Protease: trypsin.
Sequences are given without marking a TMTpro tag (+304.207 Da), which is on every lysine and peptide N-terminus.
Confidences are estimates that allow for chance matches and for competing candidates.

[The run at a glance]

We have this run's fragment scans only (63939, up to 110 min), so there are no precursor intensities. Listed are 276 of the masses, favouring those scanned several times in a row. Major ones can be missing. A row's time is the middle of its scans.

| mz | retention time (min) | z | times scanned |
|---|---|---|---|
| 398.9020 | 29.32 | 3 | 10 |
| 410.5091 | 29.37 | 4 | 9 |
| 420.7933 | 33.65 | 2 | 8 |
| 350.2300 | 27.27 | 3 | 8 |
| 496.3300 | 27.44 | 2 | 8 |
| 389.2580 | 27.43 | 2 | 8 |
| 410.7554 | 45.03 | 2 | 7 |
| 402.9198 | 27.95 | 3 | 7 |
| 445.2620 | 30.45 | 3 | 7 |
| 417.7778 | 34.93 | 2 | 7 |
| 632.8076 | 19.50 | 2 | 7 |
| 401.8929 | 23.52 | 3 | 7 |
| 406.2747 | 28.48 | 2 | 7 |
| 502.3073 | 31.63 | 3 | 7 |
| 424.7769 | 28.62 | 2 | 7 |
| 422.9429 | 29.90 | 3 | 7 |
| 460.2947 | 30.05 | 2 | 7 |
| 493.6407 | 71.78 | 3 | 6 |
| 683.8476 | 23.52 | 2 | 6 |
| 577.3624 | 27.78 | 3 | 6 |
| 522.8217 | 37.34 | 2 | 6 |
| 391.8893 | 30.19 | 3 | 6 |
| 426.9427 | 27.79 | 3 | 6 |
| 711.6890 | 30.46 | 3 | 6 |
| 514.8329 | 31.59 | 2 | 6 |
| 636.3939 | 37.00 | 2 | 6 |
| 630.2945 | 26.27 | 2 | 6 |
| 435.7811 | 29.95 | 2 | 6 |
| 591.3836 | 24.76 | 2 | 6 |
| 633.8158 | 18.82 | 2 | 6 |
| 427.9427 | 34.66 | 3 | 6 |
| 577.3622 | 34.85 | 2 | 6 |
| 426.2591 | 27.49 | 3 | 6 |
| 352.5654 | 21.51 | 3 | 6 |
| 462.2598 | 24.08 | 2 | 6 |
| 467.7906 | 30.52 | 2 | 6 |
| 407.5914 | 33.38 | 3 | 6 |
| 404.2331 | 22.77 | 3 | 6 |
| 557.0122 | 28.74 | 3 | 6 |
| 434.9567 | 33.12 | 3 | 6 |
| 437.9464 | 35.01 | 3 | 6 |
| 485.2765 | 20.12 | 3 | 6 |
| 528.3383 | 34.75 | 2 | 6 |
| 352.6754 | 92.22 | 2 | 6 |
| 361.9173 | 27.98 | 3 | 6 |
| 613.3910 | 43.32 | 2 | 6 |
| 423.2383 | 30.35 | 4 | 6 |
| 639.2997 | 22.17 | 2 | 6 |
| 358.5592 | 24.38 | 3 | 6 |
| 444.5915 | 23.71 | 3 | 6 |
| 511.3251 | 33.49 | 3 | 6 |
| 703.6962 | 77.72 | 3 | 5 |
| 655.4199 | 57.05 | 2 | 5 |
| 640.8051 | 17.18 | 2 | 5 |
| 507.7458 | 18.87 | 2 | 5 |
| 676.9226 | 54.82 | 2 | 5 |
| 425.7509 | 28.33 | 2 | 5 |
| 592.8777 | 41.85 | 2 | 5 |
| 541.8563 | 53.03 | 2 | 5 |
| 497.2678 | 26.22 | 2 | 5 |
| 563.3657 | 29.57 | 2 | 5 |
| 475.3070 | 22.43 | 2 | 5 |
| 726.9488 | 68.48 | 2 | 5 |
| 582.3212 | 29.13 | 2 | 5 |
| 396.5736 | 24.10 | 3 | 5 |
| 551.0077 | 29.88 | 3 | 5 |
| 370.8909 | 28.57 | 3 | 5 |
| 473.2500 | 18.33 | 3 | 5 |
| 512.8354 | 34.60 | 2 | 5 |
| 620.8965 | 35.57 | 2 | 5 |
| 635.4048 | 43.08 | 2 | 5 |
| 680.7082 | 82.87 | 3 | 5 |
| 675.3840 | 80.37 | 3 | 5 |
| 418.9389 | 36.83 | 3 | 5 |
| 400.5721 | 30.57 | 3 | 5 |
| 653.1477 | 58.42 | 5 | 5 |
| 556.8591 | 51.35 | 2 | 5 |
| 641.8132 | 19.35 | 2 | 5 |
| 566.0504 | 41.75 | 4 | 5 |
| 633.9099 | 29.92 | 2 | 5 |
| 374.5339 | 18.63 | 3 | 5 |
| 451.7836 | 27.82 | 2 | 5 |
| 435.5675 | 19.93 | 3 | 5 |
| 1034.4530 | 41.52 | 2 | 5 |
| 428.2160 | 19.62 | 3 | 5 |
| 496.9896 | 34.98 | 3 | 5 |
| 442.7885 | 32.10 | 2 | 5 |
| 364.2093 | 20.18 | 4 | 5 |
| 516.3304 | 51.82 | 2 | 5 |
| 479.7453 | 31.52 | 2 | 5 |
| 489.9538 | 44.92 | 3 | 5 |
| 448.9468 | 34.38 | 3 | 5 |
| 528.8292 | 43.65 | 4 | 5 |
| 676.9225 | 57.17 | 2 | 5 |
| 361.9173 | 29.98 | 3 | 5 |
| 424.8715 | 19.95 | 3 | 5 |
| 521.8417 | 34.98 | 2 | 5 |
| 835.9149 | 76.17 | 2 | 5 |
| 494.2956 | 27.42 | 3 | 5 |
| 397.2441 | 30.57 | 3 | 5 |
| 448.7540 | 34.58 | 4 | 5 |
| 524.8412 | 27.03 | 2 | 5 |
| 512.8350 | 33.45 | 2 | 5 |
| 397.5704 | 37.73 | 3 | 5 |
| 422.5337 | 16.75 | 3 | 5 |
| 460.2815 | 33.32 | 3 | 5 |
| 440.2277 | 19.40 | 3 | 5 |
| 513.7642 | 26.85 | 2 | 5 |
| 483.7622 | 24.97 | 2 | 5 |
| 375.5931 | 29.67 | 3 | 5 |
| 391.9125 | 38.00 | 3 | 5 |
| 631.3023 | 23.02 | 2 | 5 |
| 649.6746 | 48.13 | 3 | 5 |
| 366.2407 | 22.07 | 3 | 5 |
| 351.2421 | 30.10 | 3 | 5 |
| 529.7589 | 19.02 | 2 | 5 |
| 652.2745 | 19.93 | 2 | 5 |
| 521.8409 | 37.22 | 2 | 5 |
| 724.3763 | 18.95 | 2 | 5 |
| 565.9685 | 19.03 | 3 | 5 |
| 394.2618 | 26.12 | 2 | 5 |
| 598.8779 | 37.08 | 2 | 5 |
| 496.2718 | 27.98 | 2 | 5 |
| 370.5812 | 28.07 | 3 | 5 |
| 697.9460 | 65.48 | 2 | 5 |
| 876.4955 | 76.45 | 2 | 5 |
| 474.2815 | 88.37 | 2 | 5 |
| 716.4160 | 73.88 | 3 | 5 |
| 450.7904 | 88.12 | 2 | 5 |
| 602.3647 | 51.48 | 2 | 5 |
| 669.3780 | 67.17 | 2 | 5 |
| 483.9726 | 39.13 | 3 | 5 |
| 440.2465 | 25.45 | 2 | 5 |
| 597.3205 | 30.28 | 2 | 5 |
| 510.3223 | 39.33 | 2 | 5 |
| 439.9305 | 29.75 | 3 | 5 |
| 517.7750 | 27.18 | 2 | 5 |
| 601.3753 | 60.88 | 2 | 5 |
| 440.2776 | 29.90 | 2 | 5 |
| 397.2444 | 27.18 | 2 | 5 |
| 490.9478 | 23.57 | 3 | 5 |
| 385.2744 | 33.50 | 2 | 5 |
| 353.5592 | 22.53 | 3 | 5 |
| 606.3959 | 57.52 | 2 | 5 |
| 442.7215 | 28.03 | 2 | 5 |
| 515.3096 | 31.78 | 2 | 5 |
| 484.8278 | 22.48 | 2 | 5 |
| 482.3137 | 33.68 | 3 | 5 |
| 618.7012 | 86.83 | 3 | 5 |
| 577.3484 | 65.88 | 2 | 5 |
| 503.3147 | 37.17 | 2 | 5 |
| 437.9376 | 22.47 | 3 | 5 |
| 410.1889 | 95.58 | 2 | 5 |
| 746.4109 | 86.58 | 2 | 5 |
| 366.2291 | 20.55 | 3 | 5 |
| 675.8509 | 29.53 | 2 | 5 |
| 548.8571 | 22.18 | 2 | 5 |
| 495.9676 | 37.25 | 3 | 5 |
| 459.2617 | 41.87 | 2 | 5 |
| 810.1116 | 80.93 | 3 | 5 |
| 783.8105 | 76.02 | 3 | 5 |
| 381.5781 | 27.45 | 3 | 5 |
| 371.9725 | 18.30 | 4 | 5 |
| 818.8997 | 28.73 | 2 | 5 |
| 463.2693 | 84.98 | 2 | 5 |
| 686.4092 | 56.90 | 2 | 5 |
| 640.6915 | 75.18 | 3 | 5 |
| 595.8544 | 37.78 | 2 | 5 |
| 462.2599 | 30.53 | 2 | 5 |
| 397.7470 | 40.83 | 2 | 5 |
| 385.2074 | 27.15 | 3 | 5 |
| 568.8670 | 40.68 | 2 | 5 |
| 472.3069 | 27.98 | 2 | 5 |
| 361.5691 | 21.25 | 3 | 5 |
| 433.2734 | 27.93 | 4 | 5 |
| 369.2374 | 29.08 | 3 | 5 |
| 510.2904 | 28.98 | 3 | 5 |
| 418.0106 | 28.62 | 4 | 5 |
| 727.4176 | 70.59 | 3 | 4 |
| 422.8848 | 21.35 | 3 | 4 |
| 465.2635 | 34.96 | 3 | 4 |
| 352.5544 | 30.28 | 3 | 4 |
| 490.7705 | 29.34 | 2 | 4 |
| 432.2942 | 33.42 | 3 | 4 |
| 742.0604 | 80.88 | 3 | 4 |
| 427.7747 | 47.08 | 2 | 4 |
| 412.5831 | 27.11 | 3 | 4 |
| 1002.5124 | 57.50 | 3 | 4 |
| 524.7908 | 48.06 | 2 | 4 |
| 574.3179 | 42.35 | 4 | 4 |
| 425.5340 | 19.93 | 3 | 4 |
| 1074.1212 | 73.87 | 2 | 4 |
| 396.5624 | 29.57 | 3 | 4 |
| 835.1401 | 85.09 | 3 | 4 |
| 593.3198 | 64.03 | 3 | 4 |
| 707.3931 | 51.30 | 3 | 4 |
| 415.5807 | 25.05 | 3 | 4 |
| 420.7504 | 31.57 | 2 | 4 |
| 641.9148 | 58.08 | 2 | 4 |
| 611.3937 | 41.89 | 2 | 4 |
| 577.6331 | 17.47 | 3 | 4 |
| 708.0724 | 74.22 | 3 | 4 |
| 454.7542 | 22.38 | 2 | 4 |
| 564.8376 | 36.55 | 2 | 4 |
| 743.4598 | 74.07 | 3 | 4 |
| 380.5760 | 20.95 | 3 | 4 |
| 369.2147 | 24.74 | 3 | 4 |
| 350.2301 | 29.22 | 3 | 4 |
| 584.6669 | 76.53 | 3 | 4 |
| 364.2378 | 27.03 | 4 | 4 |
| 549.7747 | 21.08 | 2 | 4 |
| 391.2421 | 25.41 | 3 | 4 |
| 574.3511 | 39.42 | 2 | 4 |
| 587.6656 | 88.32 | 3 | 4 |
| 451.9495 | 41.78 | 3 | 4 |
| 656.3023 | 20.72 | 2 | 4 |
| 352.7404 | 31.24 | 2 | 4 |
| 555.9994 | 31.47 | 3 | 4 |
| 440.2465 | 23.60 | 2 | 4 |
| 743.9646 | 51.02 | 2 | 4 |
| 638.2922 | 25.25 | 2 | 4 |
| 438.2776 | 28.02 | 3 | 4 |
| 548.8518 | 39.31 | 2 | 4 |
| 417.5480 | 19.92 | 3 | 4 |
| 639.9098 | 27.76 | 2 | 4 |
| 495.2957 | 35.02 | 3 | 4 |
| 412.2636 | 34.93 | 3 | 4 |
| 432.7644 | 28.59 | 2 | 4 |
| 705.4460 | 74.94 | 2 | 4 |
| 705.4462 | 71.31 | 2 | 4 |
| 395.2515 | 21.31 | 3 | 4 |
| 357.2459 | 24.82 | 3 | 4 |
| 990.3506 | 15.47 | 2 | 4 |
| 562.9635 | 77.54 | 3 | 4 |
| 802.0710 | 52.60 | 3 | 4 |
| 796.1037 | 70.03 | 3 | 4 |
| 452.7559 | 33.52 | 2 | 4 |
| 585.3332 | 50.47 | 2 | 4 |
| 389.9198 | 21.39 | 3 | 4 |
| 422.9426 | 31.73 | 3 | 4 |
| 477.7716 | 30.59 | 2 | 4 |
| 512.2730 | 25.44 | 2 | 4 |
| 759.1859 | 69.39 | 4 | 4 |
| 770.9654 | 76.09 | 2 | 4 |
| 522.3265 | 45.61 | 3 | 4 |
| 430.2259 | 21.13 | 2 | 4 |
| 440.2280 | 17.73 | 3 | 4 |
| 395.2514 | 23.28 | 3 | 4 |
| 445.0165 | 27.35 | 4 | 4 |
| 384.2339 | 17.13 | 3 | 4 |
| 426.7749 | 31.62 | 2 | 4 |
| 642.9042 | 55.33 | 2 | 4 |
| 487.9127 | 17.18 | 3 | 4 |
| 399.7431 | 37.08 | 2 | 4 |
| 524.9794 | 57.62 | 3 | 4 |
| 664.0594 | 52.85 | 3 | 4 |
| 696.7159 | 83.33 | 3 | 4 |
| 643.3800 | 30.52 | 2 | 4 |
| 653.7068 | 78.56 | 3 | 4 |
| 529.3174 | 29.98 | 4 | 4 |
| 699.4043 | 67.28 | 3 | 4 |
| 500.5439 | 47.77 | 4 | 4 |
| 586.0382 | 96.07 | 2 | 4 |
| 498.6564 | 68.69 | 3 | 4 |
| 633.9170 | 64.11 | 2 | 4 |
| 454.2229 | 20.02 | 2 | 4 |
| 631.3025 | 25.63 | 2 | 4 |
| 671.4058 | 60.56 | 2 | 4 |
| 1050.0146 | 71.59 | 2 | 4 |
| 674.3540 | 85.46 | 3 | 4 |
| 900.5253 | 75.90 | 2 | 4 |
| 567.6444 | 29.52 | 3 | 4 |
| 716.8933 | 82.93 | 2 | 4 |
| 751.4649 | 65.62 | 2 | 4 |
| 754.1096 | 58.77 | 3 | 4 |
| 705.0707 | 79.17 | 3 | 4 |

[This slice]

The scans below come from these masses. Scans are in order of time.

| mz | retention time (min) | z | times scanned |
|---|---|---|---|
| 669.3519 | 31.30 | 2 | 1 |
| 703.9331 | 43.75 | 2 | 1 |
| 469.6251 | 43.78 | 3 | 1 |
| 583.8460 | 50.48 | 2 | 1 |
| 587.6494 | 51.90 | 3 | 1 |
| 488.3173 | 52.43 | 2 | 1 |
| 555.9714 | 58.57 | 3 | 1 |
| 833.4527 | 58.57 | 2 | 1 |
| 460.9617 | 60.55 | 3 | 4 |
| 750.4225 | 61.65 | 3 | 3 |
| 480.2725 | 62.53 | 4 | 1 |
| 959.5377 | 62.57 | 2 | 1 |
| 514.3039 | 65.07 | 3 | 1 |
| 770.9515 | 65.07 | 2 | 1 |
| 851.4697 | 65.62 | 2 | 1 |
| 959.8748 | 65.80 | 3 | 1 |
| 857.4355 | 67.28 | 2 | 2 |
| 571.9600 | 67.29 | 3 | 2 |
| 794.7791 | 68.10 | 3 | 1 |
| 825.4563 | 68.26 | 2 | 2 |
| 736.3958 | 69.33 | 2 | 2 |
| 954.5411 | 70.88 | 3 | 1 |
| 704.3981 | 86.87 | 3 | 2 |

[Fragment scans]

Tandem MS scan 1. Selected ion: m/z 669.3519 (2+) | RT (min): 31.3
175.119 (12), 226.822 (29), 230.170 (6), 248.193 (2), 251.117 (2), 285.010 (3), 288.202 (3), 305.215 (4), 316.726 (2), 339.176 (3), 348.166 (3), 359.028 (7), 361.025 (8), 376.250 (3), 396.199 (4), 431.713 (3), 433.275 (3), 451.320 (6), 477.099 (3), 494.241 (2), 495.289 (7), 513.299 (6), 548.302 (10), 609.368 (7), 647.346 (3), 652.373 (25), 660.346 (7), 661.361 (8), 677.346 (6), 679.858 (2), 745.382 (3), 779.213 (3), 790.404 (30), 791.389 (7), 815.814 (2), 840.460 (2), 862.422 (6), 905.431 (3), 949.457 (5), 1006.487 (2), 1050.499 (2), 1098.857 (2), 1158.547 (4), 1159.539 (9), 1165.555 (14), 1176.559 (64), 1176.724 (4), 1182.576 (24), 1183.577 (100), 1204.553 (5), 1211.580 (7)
Fragment assignments: y(1) = 175.12 | y(2) = 288.20 | y(6) = 661.36 | y(7) = 790.40 | y(8) = 905.43 | b(2) = 433.28 | b(3) = 548.30 | b(4) = 677.35 | b(5) = 791.39 | b(6) = 862.42 | b(7) = 949.46 | b(8) = 1050.50 | precursor-H2O++ = 660.35 | tag ion = 305.22
Candidates, best first:
- GADENASTIR (0.99)

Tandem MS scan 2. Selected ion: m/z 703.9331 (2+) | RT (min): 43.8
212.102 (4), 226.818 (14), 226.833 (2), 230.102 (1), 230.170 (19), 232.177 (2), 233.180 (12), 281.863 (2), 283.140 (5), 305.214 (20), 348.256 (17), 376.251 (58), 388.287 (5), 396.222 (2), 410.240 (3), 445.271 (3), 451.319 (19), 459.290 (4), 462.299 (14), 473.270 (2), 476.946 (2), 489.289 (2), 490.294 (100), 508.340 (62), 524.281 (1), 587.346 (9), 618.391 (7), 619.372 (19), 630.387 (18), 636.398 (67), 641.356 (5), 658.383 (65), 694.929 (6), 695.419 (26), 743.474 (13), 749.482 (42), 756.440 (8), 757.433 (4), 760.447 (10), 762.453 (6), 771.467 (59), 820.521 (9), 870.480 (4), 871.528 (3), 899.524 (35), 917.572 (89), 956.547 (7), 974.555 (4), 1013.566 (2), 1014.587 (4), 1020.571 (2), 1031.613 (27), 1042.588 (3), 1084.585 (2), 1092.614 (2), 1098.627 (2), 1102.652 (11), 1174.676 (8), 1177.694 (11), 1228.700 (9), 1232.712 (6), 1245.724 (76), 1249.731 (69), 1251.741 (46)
Fragment assignments: y(1) = 451.32 | y(2) = 508.34 | y(3) = 636.40 | y(4) = 749.48 | y(5) = 820.52 | y(6) = 917.57 | y(6)++ = 459.29 | y(7) = 1031.61 | b(1) = 376.25 | b(2) = 490.29 | b(3) = 587.35 | b(4) = 658.38 | b(5) = 771.47 | b(6) = 899.52 | b(7) = 956.55 | y(3)-H2O = 618.39 | y(3)-NH3 = 619.37 | y(7)-NH3 = 1014.59 | b(2)-NH3 = 473.27 | b(4)-NH3 = 641.36 | a(1) = 348.26 | a(2) = 462.30 | a(4) = 630.39 | a(5) = 743.47 | a(6) = 871.53 | precursor-H2O++ = 694.93 | precursor-NH3++ = 695.42 | internal NP = 212.10 | internal NPA = 283.14 | internal NPAI = 396.22 | internal PAIQ = 410.24 | tag ion = 305.21
Candidates, best first:
- ANPAIQGK (0.99)

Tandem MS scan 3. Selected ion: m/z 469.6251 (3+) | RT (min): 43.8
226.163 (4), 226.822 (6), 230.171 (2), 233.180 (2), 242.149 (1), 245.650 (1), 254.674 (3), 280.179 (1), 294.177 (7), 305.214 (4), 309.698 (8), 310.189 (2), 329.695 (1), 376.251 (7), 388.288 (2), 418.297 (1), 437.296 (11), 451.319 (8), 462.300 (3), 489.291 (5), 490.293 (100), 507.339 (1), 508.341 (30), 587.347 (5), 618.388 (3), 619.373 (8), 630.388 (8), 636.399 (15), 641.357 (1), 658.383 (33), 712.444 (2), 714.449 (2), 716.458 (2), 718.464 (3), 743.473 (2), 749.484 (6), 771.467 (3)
Same neutral mass as scan 2, at another charge and at about the same time. Shared peaks include scan 2's b(2), b(3), b(4), b(5), y(1), y(2), y(3) and y(4).
Fragment assignments: y(1) = 451.32 | y(1)++ = 226.16 | y(2) = 508.34 | y(2)++ = 254.67 | y(3) = 636.40 | y(4) = 749.48 | b(1) = 376.25 | b(2) = 490.29 | b(3) = 587.35 | b(4) = 658.38 | b(5) = 771.47 | y(3)-H2O = 618.39 | y(3)-NH3 = 619.37 | y(3)-NH3++ = 310.19 | b(4)-NH3 = 641.36 | a(2) = 462.30 | a(4) = 630.39 | a(5) = 743.47 | internal IQ = 242.15 | tag ion = 305.21
Candidates, best first:
- ANPAIQGK (0.99)

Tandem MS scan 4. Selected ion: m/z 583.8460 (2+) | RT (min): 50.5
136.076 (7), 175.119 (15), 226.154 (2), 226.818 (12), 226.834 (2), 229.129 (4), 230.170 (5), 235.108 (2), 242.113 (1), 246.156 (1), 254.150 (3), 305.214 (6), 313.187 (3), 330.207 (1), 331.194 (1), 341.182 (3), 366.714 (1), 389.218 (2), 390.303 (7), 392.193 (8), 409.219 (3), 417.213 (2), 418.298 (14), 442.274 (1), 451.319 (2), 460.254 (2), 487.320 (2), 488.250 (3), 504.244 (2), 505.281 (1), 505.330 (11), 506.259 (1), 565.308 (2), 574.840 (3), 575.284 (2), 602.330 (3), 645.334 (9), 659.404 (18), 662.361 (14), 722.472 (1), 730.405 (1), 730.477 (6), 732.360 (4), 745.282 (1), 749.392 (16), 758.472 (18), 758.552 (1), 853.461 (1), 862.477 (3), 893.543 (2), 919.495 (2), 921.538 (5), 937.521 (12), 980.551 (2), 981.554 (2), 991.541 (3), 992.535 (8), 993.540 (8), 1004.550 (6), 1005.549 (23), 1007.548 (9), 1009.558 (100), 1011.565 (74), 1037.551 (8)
Fragment assignments: y(1) = 175.12 | y(2) = 246.16 | y(3) = 409.22 | y(5) = 565.31 | y(6) = 662.36 | y(7) = 749.39 | b(1) = 418.30 | b(2) = 505.33 | b(4) = 659.40 | b(5) = 758.47 | b(6) = 921.54 | y(2)-NH3 = 229.13 | y(3)-NH3 = 392.19 | y(6)-NH3 = 645.33 | y(7)-NH3 = 732.36 | b(2)-H2O = 487.32 | a(1) = 390.30 | a(5) = 730.48 | a(6) = 893.54 | precursor-H2O++ = 574.84 | internal SPG = 242.11 | internal PGV = 254.15 | internal SPGV = 341.18 | internal PGVY = 417.21 | internal PGVYA = 488.25 | imm Y = 136.08 | tag ion = 305.21
Candidates, best first:
- ISPGVYAR (0.99)

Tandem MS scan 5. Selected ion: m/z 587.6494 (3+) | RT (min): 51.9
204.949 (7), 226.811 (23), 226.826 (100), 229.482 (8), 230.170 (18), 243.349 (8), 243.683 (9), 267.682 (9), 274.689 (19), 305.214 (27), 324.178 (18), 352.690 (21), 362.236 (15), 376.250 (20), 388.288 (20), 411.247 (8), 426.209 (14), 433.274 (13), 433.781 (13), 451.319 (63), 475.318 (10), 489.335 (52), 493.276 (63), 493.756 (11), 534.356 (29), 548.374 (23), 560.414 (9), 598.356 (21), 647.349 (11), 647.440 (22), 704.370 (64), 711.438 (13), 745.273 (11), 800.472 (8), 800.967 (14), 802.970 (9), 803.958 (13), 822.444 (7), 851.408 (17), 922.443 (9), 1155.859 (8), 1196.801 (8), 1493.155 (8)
Fragment assignments: y(1) = 451.32 | y(2) = 598.36 | y(3) = 711.44 | b(1) = 362.24 | b(2) = 493.28 | b(4) = 647.35 | b(5) = 704.37 | b(6) = 851.41 | b(7) = 922.44 | y(2)-CH4SO = 534.36 | y(3)-CH4SO = 647.44 | tag ion = 305.21
Candidates, best first:
- GMPGGM[+15.9949]AQLM[+15.9949]K (0.99)

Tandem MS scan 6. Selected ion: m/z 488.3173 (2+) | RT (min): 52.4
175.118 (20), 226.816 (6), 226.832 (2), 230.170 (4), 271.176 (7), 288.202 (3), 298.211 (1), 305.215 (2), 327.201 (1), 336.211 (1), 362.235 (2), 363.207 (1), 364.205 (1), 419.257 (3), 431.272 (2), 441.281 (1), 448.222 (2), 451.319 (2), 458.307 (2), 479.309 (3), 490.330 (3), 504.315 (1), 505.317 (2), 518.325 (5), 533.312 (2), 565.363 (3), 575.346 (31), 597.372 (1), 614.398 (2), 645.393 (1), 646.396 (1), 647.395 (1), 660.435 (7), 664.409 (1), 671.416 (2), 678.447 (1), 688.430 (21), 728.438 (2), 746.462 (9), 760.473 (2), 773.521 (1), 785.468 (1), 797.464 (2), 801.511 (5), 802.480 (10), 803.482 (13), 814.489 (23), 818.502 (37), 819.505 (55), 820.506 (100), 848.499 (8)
Fragment assignments: y(1) = 175.12 | y(2) = 288.20 | y(4) = 458.31 | y(6) = 614.40 | b(1) = 362.24 | b(2) = 419.26 | b(3) = 518.33 | b(4) = 575.35 | b(5) = 688.43 | b(6) = 801.51 | y(2)-NH3 = 271.18 | y(4)-NH3 = 441.28 | y(6)-NH3 = 597.37 | a(3) = 490.33 | a(5) = 660.44 | a(6) = 773.52 | precursor-H2O++ = 479.31 | internal GVGI = 327.20 | tag ion = 305.22
Candidates, best first:
- GGVGILR (0.95)

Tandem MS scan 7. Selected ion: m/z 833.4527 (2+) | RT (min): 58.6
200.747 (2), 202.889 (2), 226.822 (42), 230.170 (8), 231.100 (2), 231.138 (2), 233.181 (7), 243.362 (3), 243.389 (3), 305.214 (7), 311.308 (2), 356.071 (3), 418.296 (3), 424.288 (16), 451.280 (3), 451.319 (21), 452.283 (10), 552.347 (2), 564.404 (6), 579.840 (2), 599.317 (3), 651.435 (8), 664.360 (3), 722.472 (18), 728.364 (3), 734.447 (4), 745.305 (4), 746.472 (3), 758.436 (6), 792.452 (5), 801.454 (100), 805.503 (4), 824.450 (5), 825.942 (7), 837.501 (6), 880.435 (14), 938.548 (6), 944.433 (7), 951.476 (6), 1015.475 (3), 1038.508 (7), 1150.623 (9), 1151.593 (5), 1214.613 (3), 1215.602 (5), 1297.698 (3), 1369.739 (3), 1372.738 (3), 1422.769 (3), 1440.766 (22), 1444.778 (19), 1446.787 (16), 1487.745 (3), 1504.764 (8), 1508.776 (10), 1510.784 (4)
Fragment assignments: y(1) = 451.32 | y(2) = 564.40 | y(3) = 651.44 | y(4) = 722.47 | y(5) = 837.50 | y(6) = 938.55 | y(8) = 1214.61 | b(1) = 452.28 | b(2) = 599.32 | b(3) = 728.36 | b(5) = 944.43 | b(6) = 1015.48 | y(8)-CH4SO = 1150.62 | b(3)-CH4SO = 664.36 | b(5)-CH4SO = 880.44 | b(6)-CH4SO = 951.48 | b(7)-CH4SO = 1038.51 | b(8)-CH4SO = 1151.59 | a(1) = 424.29 | precursor-CH4SO++ = 801.45 | precursor-H2O++ = 824.45 | tag ion = 305.21
Candidates, best first:
- FM[+15.9949]ETDASLK (0.99)

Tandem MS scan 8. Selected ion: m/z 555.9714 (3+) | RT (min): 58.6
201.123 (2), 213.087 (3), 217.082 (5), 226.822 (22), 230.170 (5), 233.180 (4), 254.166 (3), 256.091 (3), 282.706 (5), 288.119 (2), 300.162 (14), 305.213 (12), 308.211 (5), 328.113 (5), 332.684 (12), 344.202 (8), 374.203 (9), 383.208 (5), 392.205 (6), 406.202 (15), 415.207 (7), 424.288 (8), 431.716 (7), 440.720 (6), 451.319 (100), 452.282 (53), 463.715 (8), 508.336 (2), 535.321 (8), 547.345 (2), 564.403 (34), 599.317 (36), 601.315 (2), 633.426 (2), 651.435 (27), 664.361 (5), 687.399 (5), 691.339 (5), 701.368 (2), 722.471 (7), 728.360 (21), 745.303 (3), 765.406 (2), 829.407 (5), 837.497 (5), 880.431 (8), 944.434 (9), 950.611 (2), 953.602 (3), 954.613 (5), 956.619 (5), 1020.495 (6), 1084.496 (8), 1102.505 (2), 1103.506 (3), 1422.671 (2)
Same neutral mass as scan 7, in a different charge state and at about the same time. Shared peaks include that scan's b(2), b(3), b(5), y(1), y(2), y(3), y(4) and y(5).
Fragment assignments: y(1) = 451.32 | y(2) = 564.40 | y(2)++ = 282.71 | y(3) = 651.44 | y(4) = 722.47 | y(5) = 837.50 | b(1) = 452.28 | b(2) = 599.32 | b(3) = 728.36 | b(4) = 829.41 | b(5) = 944.43 | b(7) = 1102.51 | y(3)-H2O = 633.43 | b(2)-CH4SO = 535.32 | b(3)-CH4SO = 664.36 | b(4)-CH4SO = 765.41 | b(5)-CH4SO = 880.43 | b(7)-H2O = 1084.50 | a(1) = 424.29 | internal SL = 201.12 | internal TD = 217.08 | internal TDA = 288.12 | tag ion = 305.21
Candidates, best first:
- FM[+15.9949]ETDASLK (0.99)

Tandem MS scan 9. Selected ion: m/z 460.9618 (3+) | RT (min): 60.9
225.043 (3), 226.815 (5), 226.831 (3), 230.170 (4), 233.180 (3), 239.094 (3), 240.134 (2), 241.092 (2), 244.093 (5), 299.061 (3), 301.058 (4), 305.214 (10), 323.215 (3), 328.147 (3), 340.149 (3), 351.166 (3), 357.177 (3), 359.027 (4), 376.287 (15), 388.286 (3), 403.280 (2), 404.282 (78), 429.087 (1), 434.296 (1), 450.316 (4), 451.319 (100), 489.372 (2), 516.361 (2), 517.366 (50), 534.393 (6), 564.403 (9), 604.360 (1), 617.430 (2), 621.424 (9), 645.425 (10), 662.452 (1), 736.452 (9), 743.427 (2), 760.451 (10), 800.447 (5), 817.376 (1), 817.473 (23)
Fragment assignments: y(1) = 451.32 | y(2) = 564.40 | y(3) = 621.42 | y(4) = 736.45 | b(1) = 404.28 | b(2) = 517.37 | b(3) = 645.43 | b(4) = 760.45 | b(5) = 817.47 | y(1)-NH3 = 434.30 | b(4)-NH3 = 743.43 | b(5)-NH3 = 800.45 | a(1) = 376.29 | a(2) = 489.37 | a(3) = 617.43 | internal QN[+0.9840] = 244.09 | internal LQN[+0.9840] = 357.18 | tag ion = 305.21
Candidates, best first:
- VLQN[+0.9840]GIK (0.99)

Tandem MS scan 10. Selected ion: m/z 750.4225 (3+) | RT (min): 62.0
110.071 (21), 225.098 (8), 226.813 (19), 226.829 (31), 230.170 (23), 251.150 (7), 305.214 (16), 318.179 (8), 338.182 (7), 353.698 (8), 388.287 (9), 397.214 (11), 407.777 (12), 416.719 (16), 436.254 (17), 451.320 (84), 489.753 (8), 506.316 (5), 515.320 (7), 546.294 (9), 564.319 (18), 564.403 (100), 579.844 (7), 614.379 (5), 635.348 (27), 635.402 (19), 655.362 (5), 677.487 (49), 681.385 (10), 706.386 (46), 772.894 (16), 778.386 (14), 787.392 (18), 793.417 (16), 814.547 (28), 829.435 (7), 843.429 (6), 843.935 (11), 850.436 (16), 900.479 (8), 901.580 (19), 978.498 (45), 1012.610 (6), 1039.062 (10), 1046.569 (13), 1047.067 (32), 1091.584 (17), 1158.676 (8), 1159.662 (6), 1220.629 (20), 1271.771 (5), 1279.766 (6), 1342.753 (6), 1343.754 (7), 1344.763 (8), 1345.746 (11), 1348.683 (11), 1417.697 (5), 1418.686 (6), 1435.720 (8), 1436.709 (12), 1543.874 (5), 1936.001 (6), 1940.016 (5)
Fragment assignments: y(1) = 451.32 | y(2) = 564.40 | y(3) = 677.49 | y(4) = 814.55 | y(4)++ = 407.78 | y(5) = 901.58 | y(6)++ = 515.32 | y(7) = 1158.68 | y(7)++ = 579.84 | y(8) = 1271.77 | y(11) = 1543.87 | b(1) = 436.25 | b(2) = 564.32 | b(3) = 635.35 | b(4) = 706.39 | b(5) = 793.42 | b(6) = 850.44 | b(7) = 978.50 | b(8) = 1091.58 | b(9) = 1220.63 | b(10) = 1348.68 | b(11) = 1435.72 | b(13)++ = 843.43 | y(6)-NH3 = 1012.61 | y(6)-H2O++ = 506.32 | b(2)-H2O = 546.29 | b(11)-H2O = 1417.70 | b(11)-NH3 = 1418.69 | b(12)-NH3++ = 778.39 | internal SH = 225.10 | internal HL = 251.15 | internal SHL = 338.18 | imm H = 110.07 | tag ion = 305.21 | b(13)++ M+1 = 843.94
Candidates, best first:
- MQAASGQLQ[+0.9840]QSHLLK (0.98)

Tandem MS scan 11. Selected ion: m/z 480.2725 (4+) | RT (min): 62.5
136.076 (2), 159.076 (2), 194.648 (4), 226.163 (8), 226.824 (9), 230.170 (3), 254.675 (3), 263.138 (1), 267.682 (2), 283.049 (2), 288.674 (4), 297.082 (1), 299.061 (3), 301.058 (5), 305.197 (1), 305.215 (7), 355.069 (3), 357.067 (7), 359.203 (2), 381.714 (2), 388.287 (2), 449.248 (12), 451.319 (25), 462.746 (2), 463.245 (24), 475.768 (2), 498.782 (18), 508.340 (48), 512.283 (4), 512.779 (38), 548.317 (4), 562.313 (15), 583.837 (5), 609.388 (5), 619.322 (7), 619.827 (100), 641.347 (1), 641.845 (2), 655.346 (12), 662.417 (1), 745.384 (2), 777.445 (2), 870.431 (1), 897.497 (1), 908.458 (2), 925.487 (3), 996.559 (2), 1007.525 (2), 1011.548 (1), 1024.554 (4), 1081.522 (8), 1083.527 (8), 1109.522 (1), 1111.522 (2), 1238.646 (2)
Fragment assignments: y(1) = 451.32 | y(1)++ = 226.16 | y(2) = 508.34 | y(2)++ = 254.68 | y(3) = 609.39 | y(3)++ = 305.20 | b(2)++ = 288.67 | b(3)++ = 381.71 | b(4) = 925.49 | b(4)++ = 463.25 | b(5) = 1024.55 | b(5)++ = 512.78 | b(6)++ = 562.31 | b(7) = 1238.65 | b(7)++ = 619.83 | b(8)++ = 655.35 | y(4)-H2O = 662.42 | y(5)-H2O = 777.45 | b(4)-NH3 = 908.46 | b(5)-NH3 = 1007.53 | a(5) = 996.56 | precursor-H2O++++ = 475.77 | internal TG = 159.08 | internal YV = 263.14 | imm Y = 136.08 | tag ion = 305.22
Candidates, best first:
- RDWYVVDATGK (0.99)

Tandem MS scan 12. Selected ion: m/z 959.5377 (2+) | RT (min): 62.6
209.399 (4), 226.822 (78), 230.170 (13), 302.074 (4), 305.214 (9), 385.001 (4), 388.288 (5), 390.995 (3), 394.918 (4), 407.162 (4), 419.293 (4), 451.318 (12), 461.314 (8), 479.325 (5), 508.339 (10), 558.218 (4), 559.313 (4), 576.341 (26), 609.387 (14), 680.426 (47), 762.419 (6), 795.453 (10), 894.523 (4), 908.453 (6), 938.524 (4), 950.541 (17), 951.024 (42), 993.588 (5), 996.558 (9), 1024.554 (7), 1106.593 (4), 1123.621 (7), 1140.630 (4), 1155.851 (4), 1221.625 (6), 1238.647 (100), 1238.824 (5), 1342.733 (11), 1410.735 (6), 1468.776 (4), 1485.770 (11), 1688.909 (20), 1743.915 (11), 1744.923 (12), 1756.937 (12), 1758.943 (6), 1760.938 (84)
The same neutral mass as scan 11, in a different charge state and at about the same time. Shared peaks include scan 11's b(5), b(7), y(1), y(2) and y(3).
Fragment assignments: y(1) = 451.32 | y(2) = 508.34 | y(3) = 609.39 | y(4) = 680.43 | y(5) = 795.45 | y(6) = 894.52 | y(7) = 993.59 | y(9) = 1342.73 | b(1) = 461.31 | b(2) = 576.34 | b(3) = 762.42 | b(5) = 1024.55 | b(6) = 1123.62 | b(7) = 1238.65 | b(9) = 1410.74 | b(2)-NH3 = 559.31 | b(4)-NH3 = 908.45 | b(6)-NH3 = 1106.59 | b(7)-NH3 = 1221.63 | a(5) = 996.56 | precursor-H2O++ = 950.54 | precursor-NH3++ = 951.02 | tag ion = 305.21
Candidates, best first:
- RDWYVVDATGK (0.99)

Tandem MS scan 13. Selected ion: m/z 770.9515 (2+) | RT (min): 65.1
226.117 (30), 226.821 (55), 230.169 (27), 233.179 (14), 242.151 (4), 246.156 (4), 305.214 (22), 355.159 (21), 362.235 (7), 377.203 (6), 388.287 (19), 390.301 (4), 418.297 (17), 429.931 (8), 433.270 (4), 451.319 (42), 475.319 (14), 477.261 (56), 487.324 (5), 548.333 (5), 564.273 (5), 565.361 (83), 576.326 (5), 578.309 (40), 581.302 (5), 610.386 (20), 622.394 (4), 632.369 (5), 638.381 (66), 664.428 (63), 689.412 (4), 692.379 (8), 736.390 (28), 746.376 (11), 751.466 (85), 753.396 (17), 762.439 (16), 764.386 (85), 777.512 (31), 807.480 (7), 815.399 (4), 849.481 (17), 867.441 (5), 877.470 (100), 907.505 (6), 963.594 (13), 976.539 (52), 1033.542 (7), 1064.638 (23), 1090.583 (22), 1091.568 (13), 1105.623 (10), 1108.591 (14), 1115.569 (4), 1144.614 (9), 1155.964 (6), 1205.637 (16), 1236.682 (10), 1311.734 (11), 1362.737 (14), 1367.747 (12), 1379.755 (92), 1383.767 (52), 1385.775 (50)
Fragment assignments: y(1) = 451.32 | y(2) = 565.36 | y(3) = 664.43 | y(4) = 777.51 | y(5) = 963.59 | y(6) = 1064.64 | b(1) = 362.24 | b(2) = 477.26 | b(3) = 578.31 | b(4) = 764.39 | b(5) = 877.47 | b(6) = 976.54 | b(7) = 1090.58 | y(2)-NH3 = 548.33 | b(4)-H2O = 746.38 | a(4) = 736.39 | a(5) = 849.48 | precursor-NH3++ = 762.44 | tag ion = 305.21
Candidates, best first:
- GDTWIVNK (0.99)

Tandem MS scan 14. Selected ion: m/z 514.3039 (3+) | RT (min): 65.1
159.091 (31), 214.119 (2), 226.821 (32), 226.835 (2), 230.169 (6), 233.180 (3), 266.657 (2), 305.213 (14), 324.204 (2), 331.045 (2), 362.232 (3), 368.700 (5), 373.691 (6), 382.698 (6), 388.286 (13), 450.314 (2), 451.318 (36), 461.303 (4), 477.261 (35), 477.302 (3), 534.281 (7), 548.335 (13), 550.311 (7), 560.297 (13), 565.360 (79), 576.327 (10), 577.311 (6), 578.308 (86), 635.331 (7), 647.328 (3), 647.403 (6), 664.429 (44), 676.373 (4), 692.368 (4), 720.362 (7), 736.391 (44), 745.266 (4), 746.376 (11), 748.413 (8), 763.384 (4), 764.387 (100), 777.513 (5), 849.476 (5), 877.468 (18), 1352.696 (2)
The same neutral mass as scan 13, in a different charge state and at about the same time. The peaks in common include scan 13's b(2), b(3), b(4), b(5), y(1), y(2), y(3) and y(4).
Fragment assignments: y(1) = 451.32 | y(2) = 565.36 | y(3) = 664.43 | y(4) = 777.51 | b(1) = 362.23 | b(2) = 477.26 | b(3) = 578.31 | b(4) = 764.39 | b(5) = 877.47 | y(2)-NH3 = 548.34 | y(3)-NH3 = 647.40 | y(3)-NH3++ = 324.20 | b(3)-H2O = 560.30 | b(4)-H2O = 746.38 | a(3) = 550.31 | a(4) = 736.39 | a(5) = 849.48 | internal VN = 214.12 | imm W = 159.09 | tag ion = 305.21
Candidates, best first:
- GDTWIVNK (0.99)

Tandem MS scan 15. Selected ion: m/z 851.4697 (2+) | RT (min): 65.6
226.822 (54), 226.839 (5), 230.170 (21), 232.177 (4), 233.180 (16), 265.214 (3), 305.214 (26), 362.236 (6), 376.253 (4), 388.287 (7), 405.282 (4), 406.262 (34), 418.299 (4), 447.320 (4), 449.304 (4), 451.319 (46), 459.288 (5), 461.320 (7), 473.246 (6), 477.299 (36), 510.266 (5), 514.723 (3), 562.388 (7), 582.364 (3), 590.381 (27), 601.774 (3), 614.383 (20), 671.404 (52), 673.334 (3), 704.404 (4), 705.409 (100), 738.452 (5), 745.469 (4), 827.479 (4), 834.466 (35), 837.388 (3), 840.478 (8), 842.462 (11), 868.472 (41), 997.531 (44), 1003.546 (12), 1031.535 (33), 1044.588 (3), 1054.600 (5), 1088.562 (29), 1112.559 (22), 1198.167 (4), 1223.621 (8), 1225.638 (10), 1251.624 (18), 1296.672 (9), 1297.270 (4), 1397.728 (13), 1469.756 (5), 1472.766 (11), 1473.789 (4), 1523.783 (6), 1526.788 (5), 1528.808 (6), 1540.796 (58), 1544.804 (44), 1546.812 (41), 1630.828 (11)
Fragment assignments: y(1) = 451.32 | y(2) = 614.38 | y(3) = 671.40 | y(4) = 834.47 | y(5) = 997.53 | y(6) = 1112.56 | y(7) = 1225.64 | y(8) = 1296.67 | b(1) = 406.26 | b(2) = 477.30 | b(3) = 590.38 | b(4) = 705.41 | b(5) = 868.47 | b(6) = 1031.54 | b(7) = 1088.56 | b(8) = 1251.62 | b(2)-H2O = 459.29 | a(2) = 449.30 | a(3) = 562.39 | a(5) = 840.48 | a(6) = 1003.55 | a(8) = 1223.62 | precursor-H2O++ = 842.46 | tag ion = 305.21
Candidates, best first:
- TALDYYGYK (0.99)

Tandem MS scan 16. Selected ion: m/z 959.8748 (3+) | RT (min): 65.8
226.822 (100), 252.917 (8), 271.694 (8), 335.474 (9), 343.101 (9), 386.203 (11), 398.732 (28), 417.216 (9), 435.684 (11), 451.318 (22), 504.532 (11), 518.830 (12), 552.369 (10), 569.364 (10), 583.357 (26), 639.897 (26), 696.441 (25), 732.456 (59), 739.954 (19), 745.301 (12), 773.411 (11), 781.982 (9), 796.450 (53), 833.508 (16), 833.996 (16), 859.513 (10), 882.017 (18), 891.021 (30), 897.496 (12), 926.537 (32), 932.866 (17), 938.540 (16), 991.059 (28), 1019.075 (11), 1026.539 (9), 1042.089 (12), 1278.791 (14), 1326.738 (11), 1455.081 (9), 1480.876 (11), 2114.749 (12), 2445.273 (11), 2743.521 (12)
Fragment assignments: y(1) = 451.32 | y(2) = 552.37 | y(4) = 796.45 | y(4)++ = 398.73 | y(5) = 897.50 | y(6) = 1026.54 | b(4)++ = 518.83 | b(5)++ = 583.36 | b(6) = 1278.79 | b(6)++ = 639.90 | b(7)++ = 696.44 | b(8)++ = 739.95 | b(10)++ = 834.00 | b(11)++ = 891.02 | b(12)++ = 926.54 | b(13)++ = 991.06 | y(4)-CH4SO = 732.46 | y(5)-CH4SO = 833.51 | b(11)-H2O++ = 882.02 | precursor-CH4SO+++ = 938.54
Candidates, best first:
- EGKLEILSTSNAETPM[+15.9949]TK (0.99)

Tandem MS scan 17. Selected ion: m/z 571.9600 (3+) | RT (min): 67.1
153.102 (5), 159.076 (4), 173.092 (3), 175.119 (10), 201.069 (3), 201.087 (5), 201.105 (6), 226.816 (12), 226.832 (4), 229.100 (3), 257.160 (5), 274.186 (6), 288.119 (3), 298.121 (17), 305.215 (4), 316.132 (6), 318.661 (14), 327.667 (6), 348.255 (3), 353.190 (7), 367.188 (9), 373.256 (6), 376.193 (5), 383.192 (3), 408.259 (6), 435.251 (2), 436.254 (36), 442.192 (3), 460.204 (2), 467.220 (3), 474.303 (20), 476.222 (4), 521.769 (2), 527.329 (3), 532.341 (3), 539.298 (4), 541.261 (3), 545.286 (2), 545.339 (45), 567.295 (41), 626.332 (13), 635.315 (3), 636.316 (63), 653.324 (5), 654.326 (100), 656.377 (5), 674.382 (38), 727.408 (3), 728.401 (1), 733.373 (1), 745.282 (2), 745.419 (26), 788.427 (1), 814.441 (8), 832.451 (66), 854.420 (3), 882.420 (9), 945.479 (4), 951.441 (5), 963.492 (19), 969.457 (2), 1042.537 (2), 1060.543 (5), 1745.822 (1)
Fragment assignments: y(1) = 175.12 | y(2) = 274.19 | y(3) = 373.26 | y(4) = 474.30 | y(5) = 545.34 | y(6) = 674.38 | y(7) = 745.42 | y(8) = 832.45 | y(9) = 963.49 | y(10) = 1060.54 | b(1) = 436.25 | b(2) = 567.30 | b(3) = 654.33 | b(5) = 882.42 | b(6) = 969.46 | y(2)-NH3 = 257.16 | y(5)-H2O = 527.33 | y(6)-H2O = 656.38 | y(7)-H2O = 727.41 | y(8)-H2O = 814.44 | y(9)-H2O = 945.48 | y(10)-H2O = 1042.54 | y(10)-H2O++ = 521.77 | b(3)-H2O = 636.32 | b(4)-H2O = 733.37 | b(6)-H2O = 951.44 | a(1) = 408.26 | a(2) = 539.30 | a(3) = 626.33 | a(5) = 854.42 | internal SA = 159.08 | internal AT = 173.09 | internal AE = 201.09 | internal PM-CO = 201.11 | internal PM = 229.10 | internal SAE = 288.12 | internal MSP-H2O = 298.12 | internal MSP = 316.13 | tag ion = 305.22
Candidates, best first:
- MMSPMSAEATVVR (0.99)

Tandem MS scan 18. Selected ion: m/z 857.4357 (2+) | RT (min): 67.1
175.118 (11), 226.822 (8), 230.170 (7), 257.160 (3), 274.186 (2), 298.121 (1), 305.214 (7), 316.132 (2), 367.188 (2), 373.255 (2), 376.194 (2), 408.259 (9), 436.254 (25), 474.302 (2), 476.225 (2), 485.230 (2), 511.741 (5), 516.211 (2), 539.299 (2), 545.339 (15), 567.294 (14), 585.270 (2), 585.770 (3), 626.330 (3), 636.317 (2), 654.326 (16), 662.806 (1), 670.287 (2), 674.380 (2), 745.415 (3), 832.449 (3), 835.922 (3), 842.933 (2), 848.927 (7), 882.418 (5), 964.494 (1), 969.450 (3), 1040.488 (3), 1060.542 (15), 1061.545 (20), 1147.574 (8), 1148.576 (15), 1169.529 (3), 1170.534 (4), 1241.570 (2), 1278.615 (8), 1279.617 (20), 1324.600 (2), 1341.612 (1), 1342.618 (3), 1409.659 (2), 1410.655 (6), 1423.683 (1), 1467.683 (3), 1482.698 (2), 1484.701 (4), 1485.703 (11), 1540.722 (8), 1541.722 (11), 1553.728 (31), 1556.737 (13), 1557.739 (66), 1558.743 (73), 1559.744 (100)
The same neutral mass as scan 17, at another charge and at about the same time. The peaks in common include scan 17's y(2), y(3), y(4), y(5), y(6), y(7), y(8) and y(10).
Fragment assignments: y(1) = 175.12 | y(2) = 274.19 | y(3) = 373.26 | y(4) = 474.30 | y(5) = 545.34 | y(6) = 674.38 | y(7) = 745.42 | y(8) = 832.45 | y(10) = 1060.54 | y(11) = 1147.57 | y(12) = 1278.62 | b(1) = 436.25 | b(2) = 567.29 | b(3) = 654.33 | b(5) = 882.42 | b(6) = 969.45 | b(7) = 1040.49 | b(8) = 1169.53 | b(10) = 1341.61 | y(2)-NH3 = 257.16 | b(3)-H2O = 636.32 | a(1) = 408.26 | a(2) = 539.30 | a(3) = 626.33 | precursor-NH3++ = 848.93 | internal MSP-H2O = 298.12 | internal MSP = 316.13 | internal PMSAE = 516.21 | tag ion = 305.21 | y(10) M+1 = 1061.55 | b(8) M+1 = 1170.53
Candidates, best first:
- MMSPMSAEATVVR (0.99)

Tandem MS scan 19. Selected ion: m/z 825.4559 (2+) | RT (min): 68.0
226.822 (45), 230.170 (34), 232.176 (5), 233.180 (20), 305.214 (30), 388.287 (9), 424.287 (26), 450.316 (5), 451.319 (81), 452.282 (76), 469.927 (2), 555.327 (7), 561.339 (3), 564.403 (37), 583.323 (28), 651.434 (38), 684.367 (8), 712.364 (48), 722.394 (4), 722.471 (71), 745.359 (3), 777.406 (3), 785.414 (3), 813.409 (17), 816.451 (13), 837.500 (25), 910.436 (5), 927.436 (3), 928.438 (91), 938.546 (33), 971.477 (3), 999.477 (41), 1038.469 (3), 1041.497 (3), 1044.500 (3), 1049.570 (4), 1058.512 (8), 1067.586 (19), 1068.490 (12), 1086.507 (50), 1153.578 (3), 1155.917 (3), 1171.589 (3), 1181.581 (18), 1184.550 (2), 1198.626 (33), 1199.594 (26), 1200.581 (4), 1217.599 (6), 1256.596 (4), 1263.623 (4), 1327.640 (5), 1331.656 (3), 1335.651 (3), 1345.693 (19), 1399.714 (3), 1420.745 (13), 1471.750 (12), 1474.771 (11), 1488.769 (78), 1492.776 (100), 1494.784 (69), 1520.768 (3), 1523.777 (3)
Relative to scan 7, this peptide measures about 15.99 Da lighter. Recurring here: scan 7's b(1), y(1), y(2), y(3), y(4), y(5) and y(6). Shifted by that mass: scan 7's b(2) to 583.32, b(3) to 712.36, b(5) to 928.44, b(6) to 999.48, y(8) to 1198.63.
Fragment assignments: y(1) = 451.32 | y(2) = 564.40 | y(3) = 651.43 | y(4) = 722.47 | y(5) = 837.50 | y(6) = 938.55 | y(7) = 1067.59 | y(8) = 1198.63 | b(1) = 452.28 | b(2) = 583.32 | b(3) = 712.36 | b(4) = 813.41 | b(5) = 928.44 | b(6) = 999.48 | b(7) = 1086.51 | b(8) = 1199.59 | y(7)-H2O = 1049.57 | b(5)-H2O = 910.44 | b(7)-H2O = 1068.49 | b(8)-H2O = 1181.58 | a(1) = 424.29 | a(2) = 555.33 | a(3) = 684.37 | a(4) = 785.41 | a(6) = 971.48 | a(7) = 1058.51 | a(8) = 1171.59 | precursor-H2O++ = 816.45 | tag ion = 305.21
Candidates, best first:
- FMETDASLK (0.99)

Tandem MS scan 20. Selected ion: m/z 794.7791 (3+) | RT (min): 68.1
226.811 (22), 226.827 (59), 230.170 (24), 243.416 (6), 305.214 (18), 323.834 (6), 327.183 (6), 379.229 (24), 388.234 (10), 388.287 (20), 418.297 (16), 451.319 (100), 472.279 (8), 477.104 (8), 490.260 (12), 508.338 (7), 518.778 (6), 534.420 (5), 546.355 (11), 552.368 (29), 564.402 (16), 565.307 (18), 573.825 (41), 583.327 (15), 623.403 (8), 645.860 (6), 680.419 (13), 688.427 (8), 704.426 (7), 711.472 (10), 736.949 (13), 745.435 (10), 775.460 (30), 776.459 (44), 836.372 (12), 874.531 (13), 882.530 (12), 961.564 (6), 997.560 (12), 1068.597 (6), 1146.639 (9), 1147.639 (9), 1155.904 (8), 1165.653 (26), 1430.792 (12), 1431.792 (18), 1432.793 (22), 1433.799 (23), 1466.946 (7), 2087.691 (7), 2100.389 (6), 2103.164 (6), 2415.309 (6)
Fragment assignments: y(1) = 451.32 | y(2) = 564.40 | y(3) = 711.47 | y(5) = 882.53 | y(6) = 997.56 | y(7) = 1068.60 | y(8) = 1165.65 | y(8)++ = 583.33 | b(1) = 418.30 | b(2) = 546.36 | b(4) = 704.43 | b(5) = 775.46 | b(6) = 874.53 | b(7) = 961.56 | b(9) = 1146.64 | y(10)-NH3++ = 645.86 | tag ion = 305.21 | b(9) M+1 = 1147.64
Candidates, best first:
- IQGTAVSNAAPAN[+0.9840]GNFLK (0.98)

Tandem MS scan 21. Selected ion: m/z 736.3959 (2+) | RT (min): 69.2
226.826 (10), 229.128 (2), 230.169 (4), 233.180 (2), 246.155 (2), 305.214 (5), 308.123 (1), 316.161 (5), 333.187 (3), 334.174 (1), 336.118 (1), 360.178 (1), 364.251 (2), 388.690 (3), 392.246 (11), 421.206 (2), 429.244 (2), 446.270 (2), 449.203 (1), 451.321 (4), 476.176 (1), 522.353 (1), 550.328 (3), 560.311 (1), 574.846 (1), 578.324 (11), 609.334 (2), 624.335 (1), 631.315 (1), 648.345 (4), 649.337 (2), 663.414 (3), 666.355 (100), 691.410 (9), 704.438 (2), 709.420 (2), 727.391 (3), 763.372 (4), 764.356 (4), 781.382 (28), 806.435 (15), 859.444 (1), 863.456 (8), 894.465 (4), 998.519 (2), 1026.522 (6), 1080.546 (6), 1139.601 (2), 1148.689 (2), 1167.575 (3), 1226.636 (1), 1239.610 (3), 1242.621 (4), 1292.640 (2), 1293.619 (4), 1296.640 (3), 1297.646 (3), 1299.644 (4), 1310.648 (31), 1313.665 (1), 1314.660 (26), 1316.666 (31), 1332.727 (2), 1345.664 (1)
Fragment assignments: y(2) = 246.16 | y(3) = 333.19 | y(4) = 446.27 | y(5) = 609.33 | y(6) = 666.36 | y(7) = 781.38 | y(8) = 894.47 | y(9) = 1080.55 | b(1) = 392.25 | b(2) = 578.32 | b(3) = 691.41 | b(4) = 806.44 | b(5) = 863.46 | b(6) = 1026.52 | b(7) = 1139.60 | b(8) = 1226.64 | y(2)-NH3 = 229.13 | y(3)-NH3 = 316.16 | y(4)-NH3 = 429.24 | y(6)-H2O = 648.35 | y(7)-H2O = 763.37 | y(7)-NH3 = 764.36 | b(2)-H2O = 560.31 | a(1) = 364.25 | a(2) = 550.33 | a(3) = 663.41 | a(6) = 998.52 | precursor-H2O++ = 727.39 | internal GYL = 334.17 | internal N[+0.9840]GY = 336.12 | internal GYLS = 421.21 | internal IN[+0.9840]GY = 449.20 | tag ion = 305.21
Candidates, best first:
- SWIN[+0.9840]GYLSAR (0.99)

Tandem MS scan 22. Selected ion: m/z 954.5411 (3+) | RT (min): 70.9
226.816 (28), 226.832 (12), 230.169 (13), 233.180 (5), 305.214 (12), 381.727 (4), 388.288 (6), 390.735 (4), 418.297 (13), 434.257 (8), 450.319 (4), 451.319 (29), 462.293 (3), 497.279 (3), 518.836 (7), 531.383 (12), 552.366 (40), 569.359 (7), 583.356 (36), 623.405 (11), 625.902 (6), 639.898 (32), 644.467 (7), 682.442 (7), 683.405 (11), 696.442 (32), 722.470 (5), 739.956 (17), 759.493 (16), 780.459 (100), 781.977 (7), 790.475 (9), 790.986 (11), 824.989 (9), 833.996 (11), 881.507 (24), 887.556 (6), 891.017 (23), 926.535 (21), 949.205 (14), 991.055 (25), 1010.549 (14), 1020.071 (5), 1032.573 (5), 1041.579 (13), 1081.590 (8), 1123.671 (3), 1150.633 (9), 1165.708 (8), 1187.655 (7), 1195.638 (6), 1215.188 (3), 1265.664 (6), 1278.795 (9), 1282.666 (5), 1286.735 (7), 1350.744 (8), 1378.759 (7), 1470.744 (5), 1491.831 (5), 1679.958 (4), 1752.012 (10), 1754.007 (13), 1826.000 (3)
Relative to scan 16, the neutral mass is about 16.00 Da lighter. Shared peaks include scan 16's b(7)++, b(8)++, b(10)++, b(11)++, b(12)++, b(13)++, y(1) and y(2). Shifted by that mass, divided by the ion's charge: that scan's y(4) to 780.46, y(4)++ to 390.74, y(5) to 881.51, y(6) to 1010.55.
Fragment assignments: y(1) = 451.32 | y(2) = 552.37 | y(3) = 683.41 | y(4) = 780.46 | y(4)++ = 390.74 | y(5) = 881.51 | y(6) = 1010.55 | y(7) = 1081.59 | y(8) = 1195.64 | y(9) = 1282.67 | y(11) = 1470.74 | b(1) = 434.26 | b(3)++ = 462.29 | b(4)++ = 518.84 | b(5) = 1165.71 | b(5)++ = 583.36 | b(6) = 1278.80 | b(6)++ = 639.90 | b(7)++ = 696.44 | b(8)++ = 739.96 | b(9)++ = 790.48 | b(10)++ = 834.00 | b(11)++ = 891.02 | b(12)++ = 926.54 | b(13)++ = 991.06 | b(14)++ = 1041.58 | y(4)-H2O++ = 381.73 | b(10)-H2O++ = 824.99 | b(14)-H2O++ = 1032.57 | tag ion = 305.21
Candidates, best first:
- EGKLEILSTSNAETPMTK (0.99)
Looks chimeric with: LILDGAGNEVATK, 2+, precursor 955.07. Ions: b(2) = 531.38 | y(3) = 623.41 | b(3) = 644.47 | y(4) = 722.47 | b(4) = 759.49 | b(6) = 887.56 | y(9) = 1150.63 | b(9) = 1187.66 | y(10) = 1265.66 | y(12) = 1491.83

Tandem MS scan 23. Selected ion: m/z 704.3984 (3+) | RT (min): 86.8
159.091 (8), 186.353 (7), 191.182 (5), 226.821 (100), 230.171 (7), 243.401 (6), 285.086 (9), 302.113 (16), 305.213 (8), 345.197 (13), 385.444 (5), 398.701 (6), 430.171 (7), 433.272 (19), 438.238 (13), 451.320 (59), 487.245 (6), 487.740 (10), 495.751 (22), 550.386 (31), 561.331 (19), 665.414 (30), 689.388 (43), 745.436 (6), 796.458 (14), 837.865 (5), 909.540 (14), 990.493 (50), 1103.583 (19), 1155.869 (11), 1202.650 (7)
Fragment assignments: y(1) = 451.32 | y(2) = 550.39 | y(3) = 665.41 | y(4) = 796.46 | y(5) = 909.54 | b(1) = 433.27 | b(2) = 561.33 | b(3) = 689.39 | b(5) = 990.49 | b(6) = 1103.58 | b(7) = 1202.65 | internal WD = 302.11 | internal QWD = 430.17 | imm W = 159.09 | tag ion = 305.21
Candidates, best first:
- QQQWDLVLMDVK (0.99)

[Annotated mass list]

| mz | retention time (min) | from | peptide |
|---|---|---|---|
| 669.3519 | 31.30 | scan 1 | GADENASTIR |
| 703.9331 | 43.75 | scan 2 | ANPAIQGK |
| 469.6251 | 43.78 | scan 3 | ANPAIQGK |
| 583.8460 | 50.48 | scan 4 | ISPGVYAR |
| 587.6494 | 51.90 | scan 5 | GMPGGM[+15.9949]AQLM[+15.9949]K |
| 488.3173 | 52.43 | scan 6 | GGVGILR |
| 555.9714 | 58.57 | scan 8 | FM[+15.9949]ETDASLK |
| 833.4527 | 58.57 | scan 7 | FM[+15.9949]ETDASLK |
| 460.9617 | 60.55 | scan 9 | VLQN[+0.9840]GIK |
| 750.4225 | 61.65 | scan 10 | MQAASGQLQ[+0.9840]QSHLLK |
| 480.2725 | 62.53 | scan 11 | RDWYVVDATGK |
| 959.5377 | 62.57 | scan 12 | RDWYVVDATGK |
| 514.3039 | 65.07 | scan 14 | GDTWIVNK |
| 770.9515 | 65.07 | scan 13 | GDTWIVNK |
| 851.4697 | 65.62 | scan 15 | TALDYYGYK |
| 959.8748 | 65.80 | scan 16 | EGKLEILSTSNAETPM[+15.9949]TK |
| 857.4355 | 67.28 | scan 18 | MMSPMSAEATVVR |
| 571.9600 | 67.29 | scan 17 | MMSPMSAEATVVR |
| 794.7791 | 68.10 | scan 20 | IQGTAVSNAAPAN[+0.9840]GNFLK |
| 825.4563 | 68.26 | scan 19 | FMETDASLK |
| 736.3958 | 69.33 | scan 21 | SWIN[+0.9840]GYLSAR |
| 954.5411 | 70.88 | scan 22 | EGKLEILSTSNAETPMTK |
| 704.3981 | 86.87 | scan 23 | QQQWDLVLMDVK |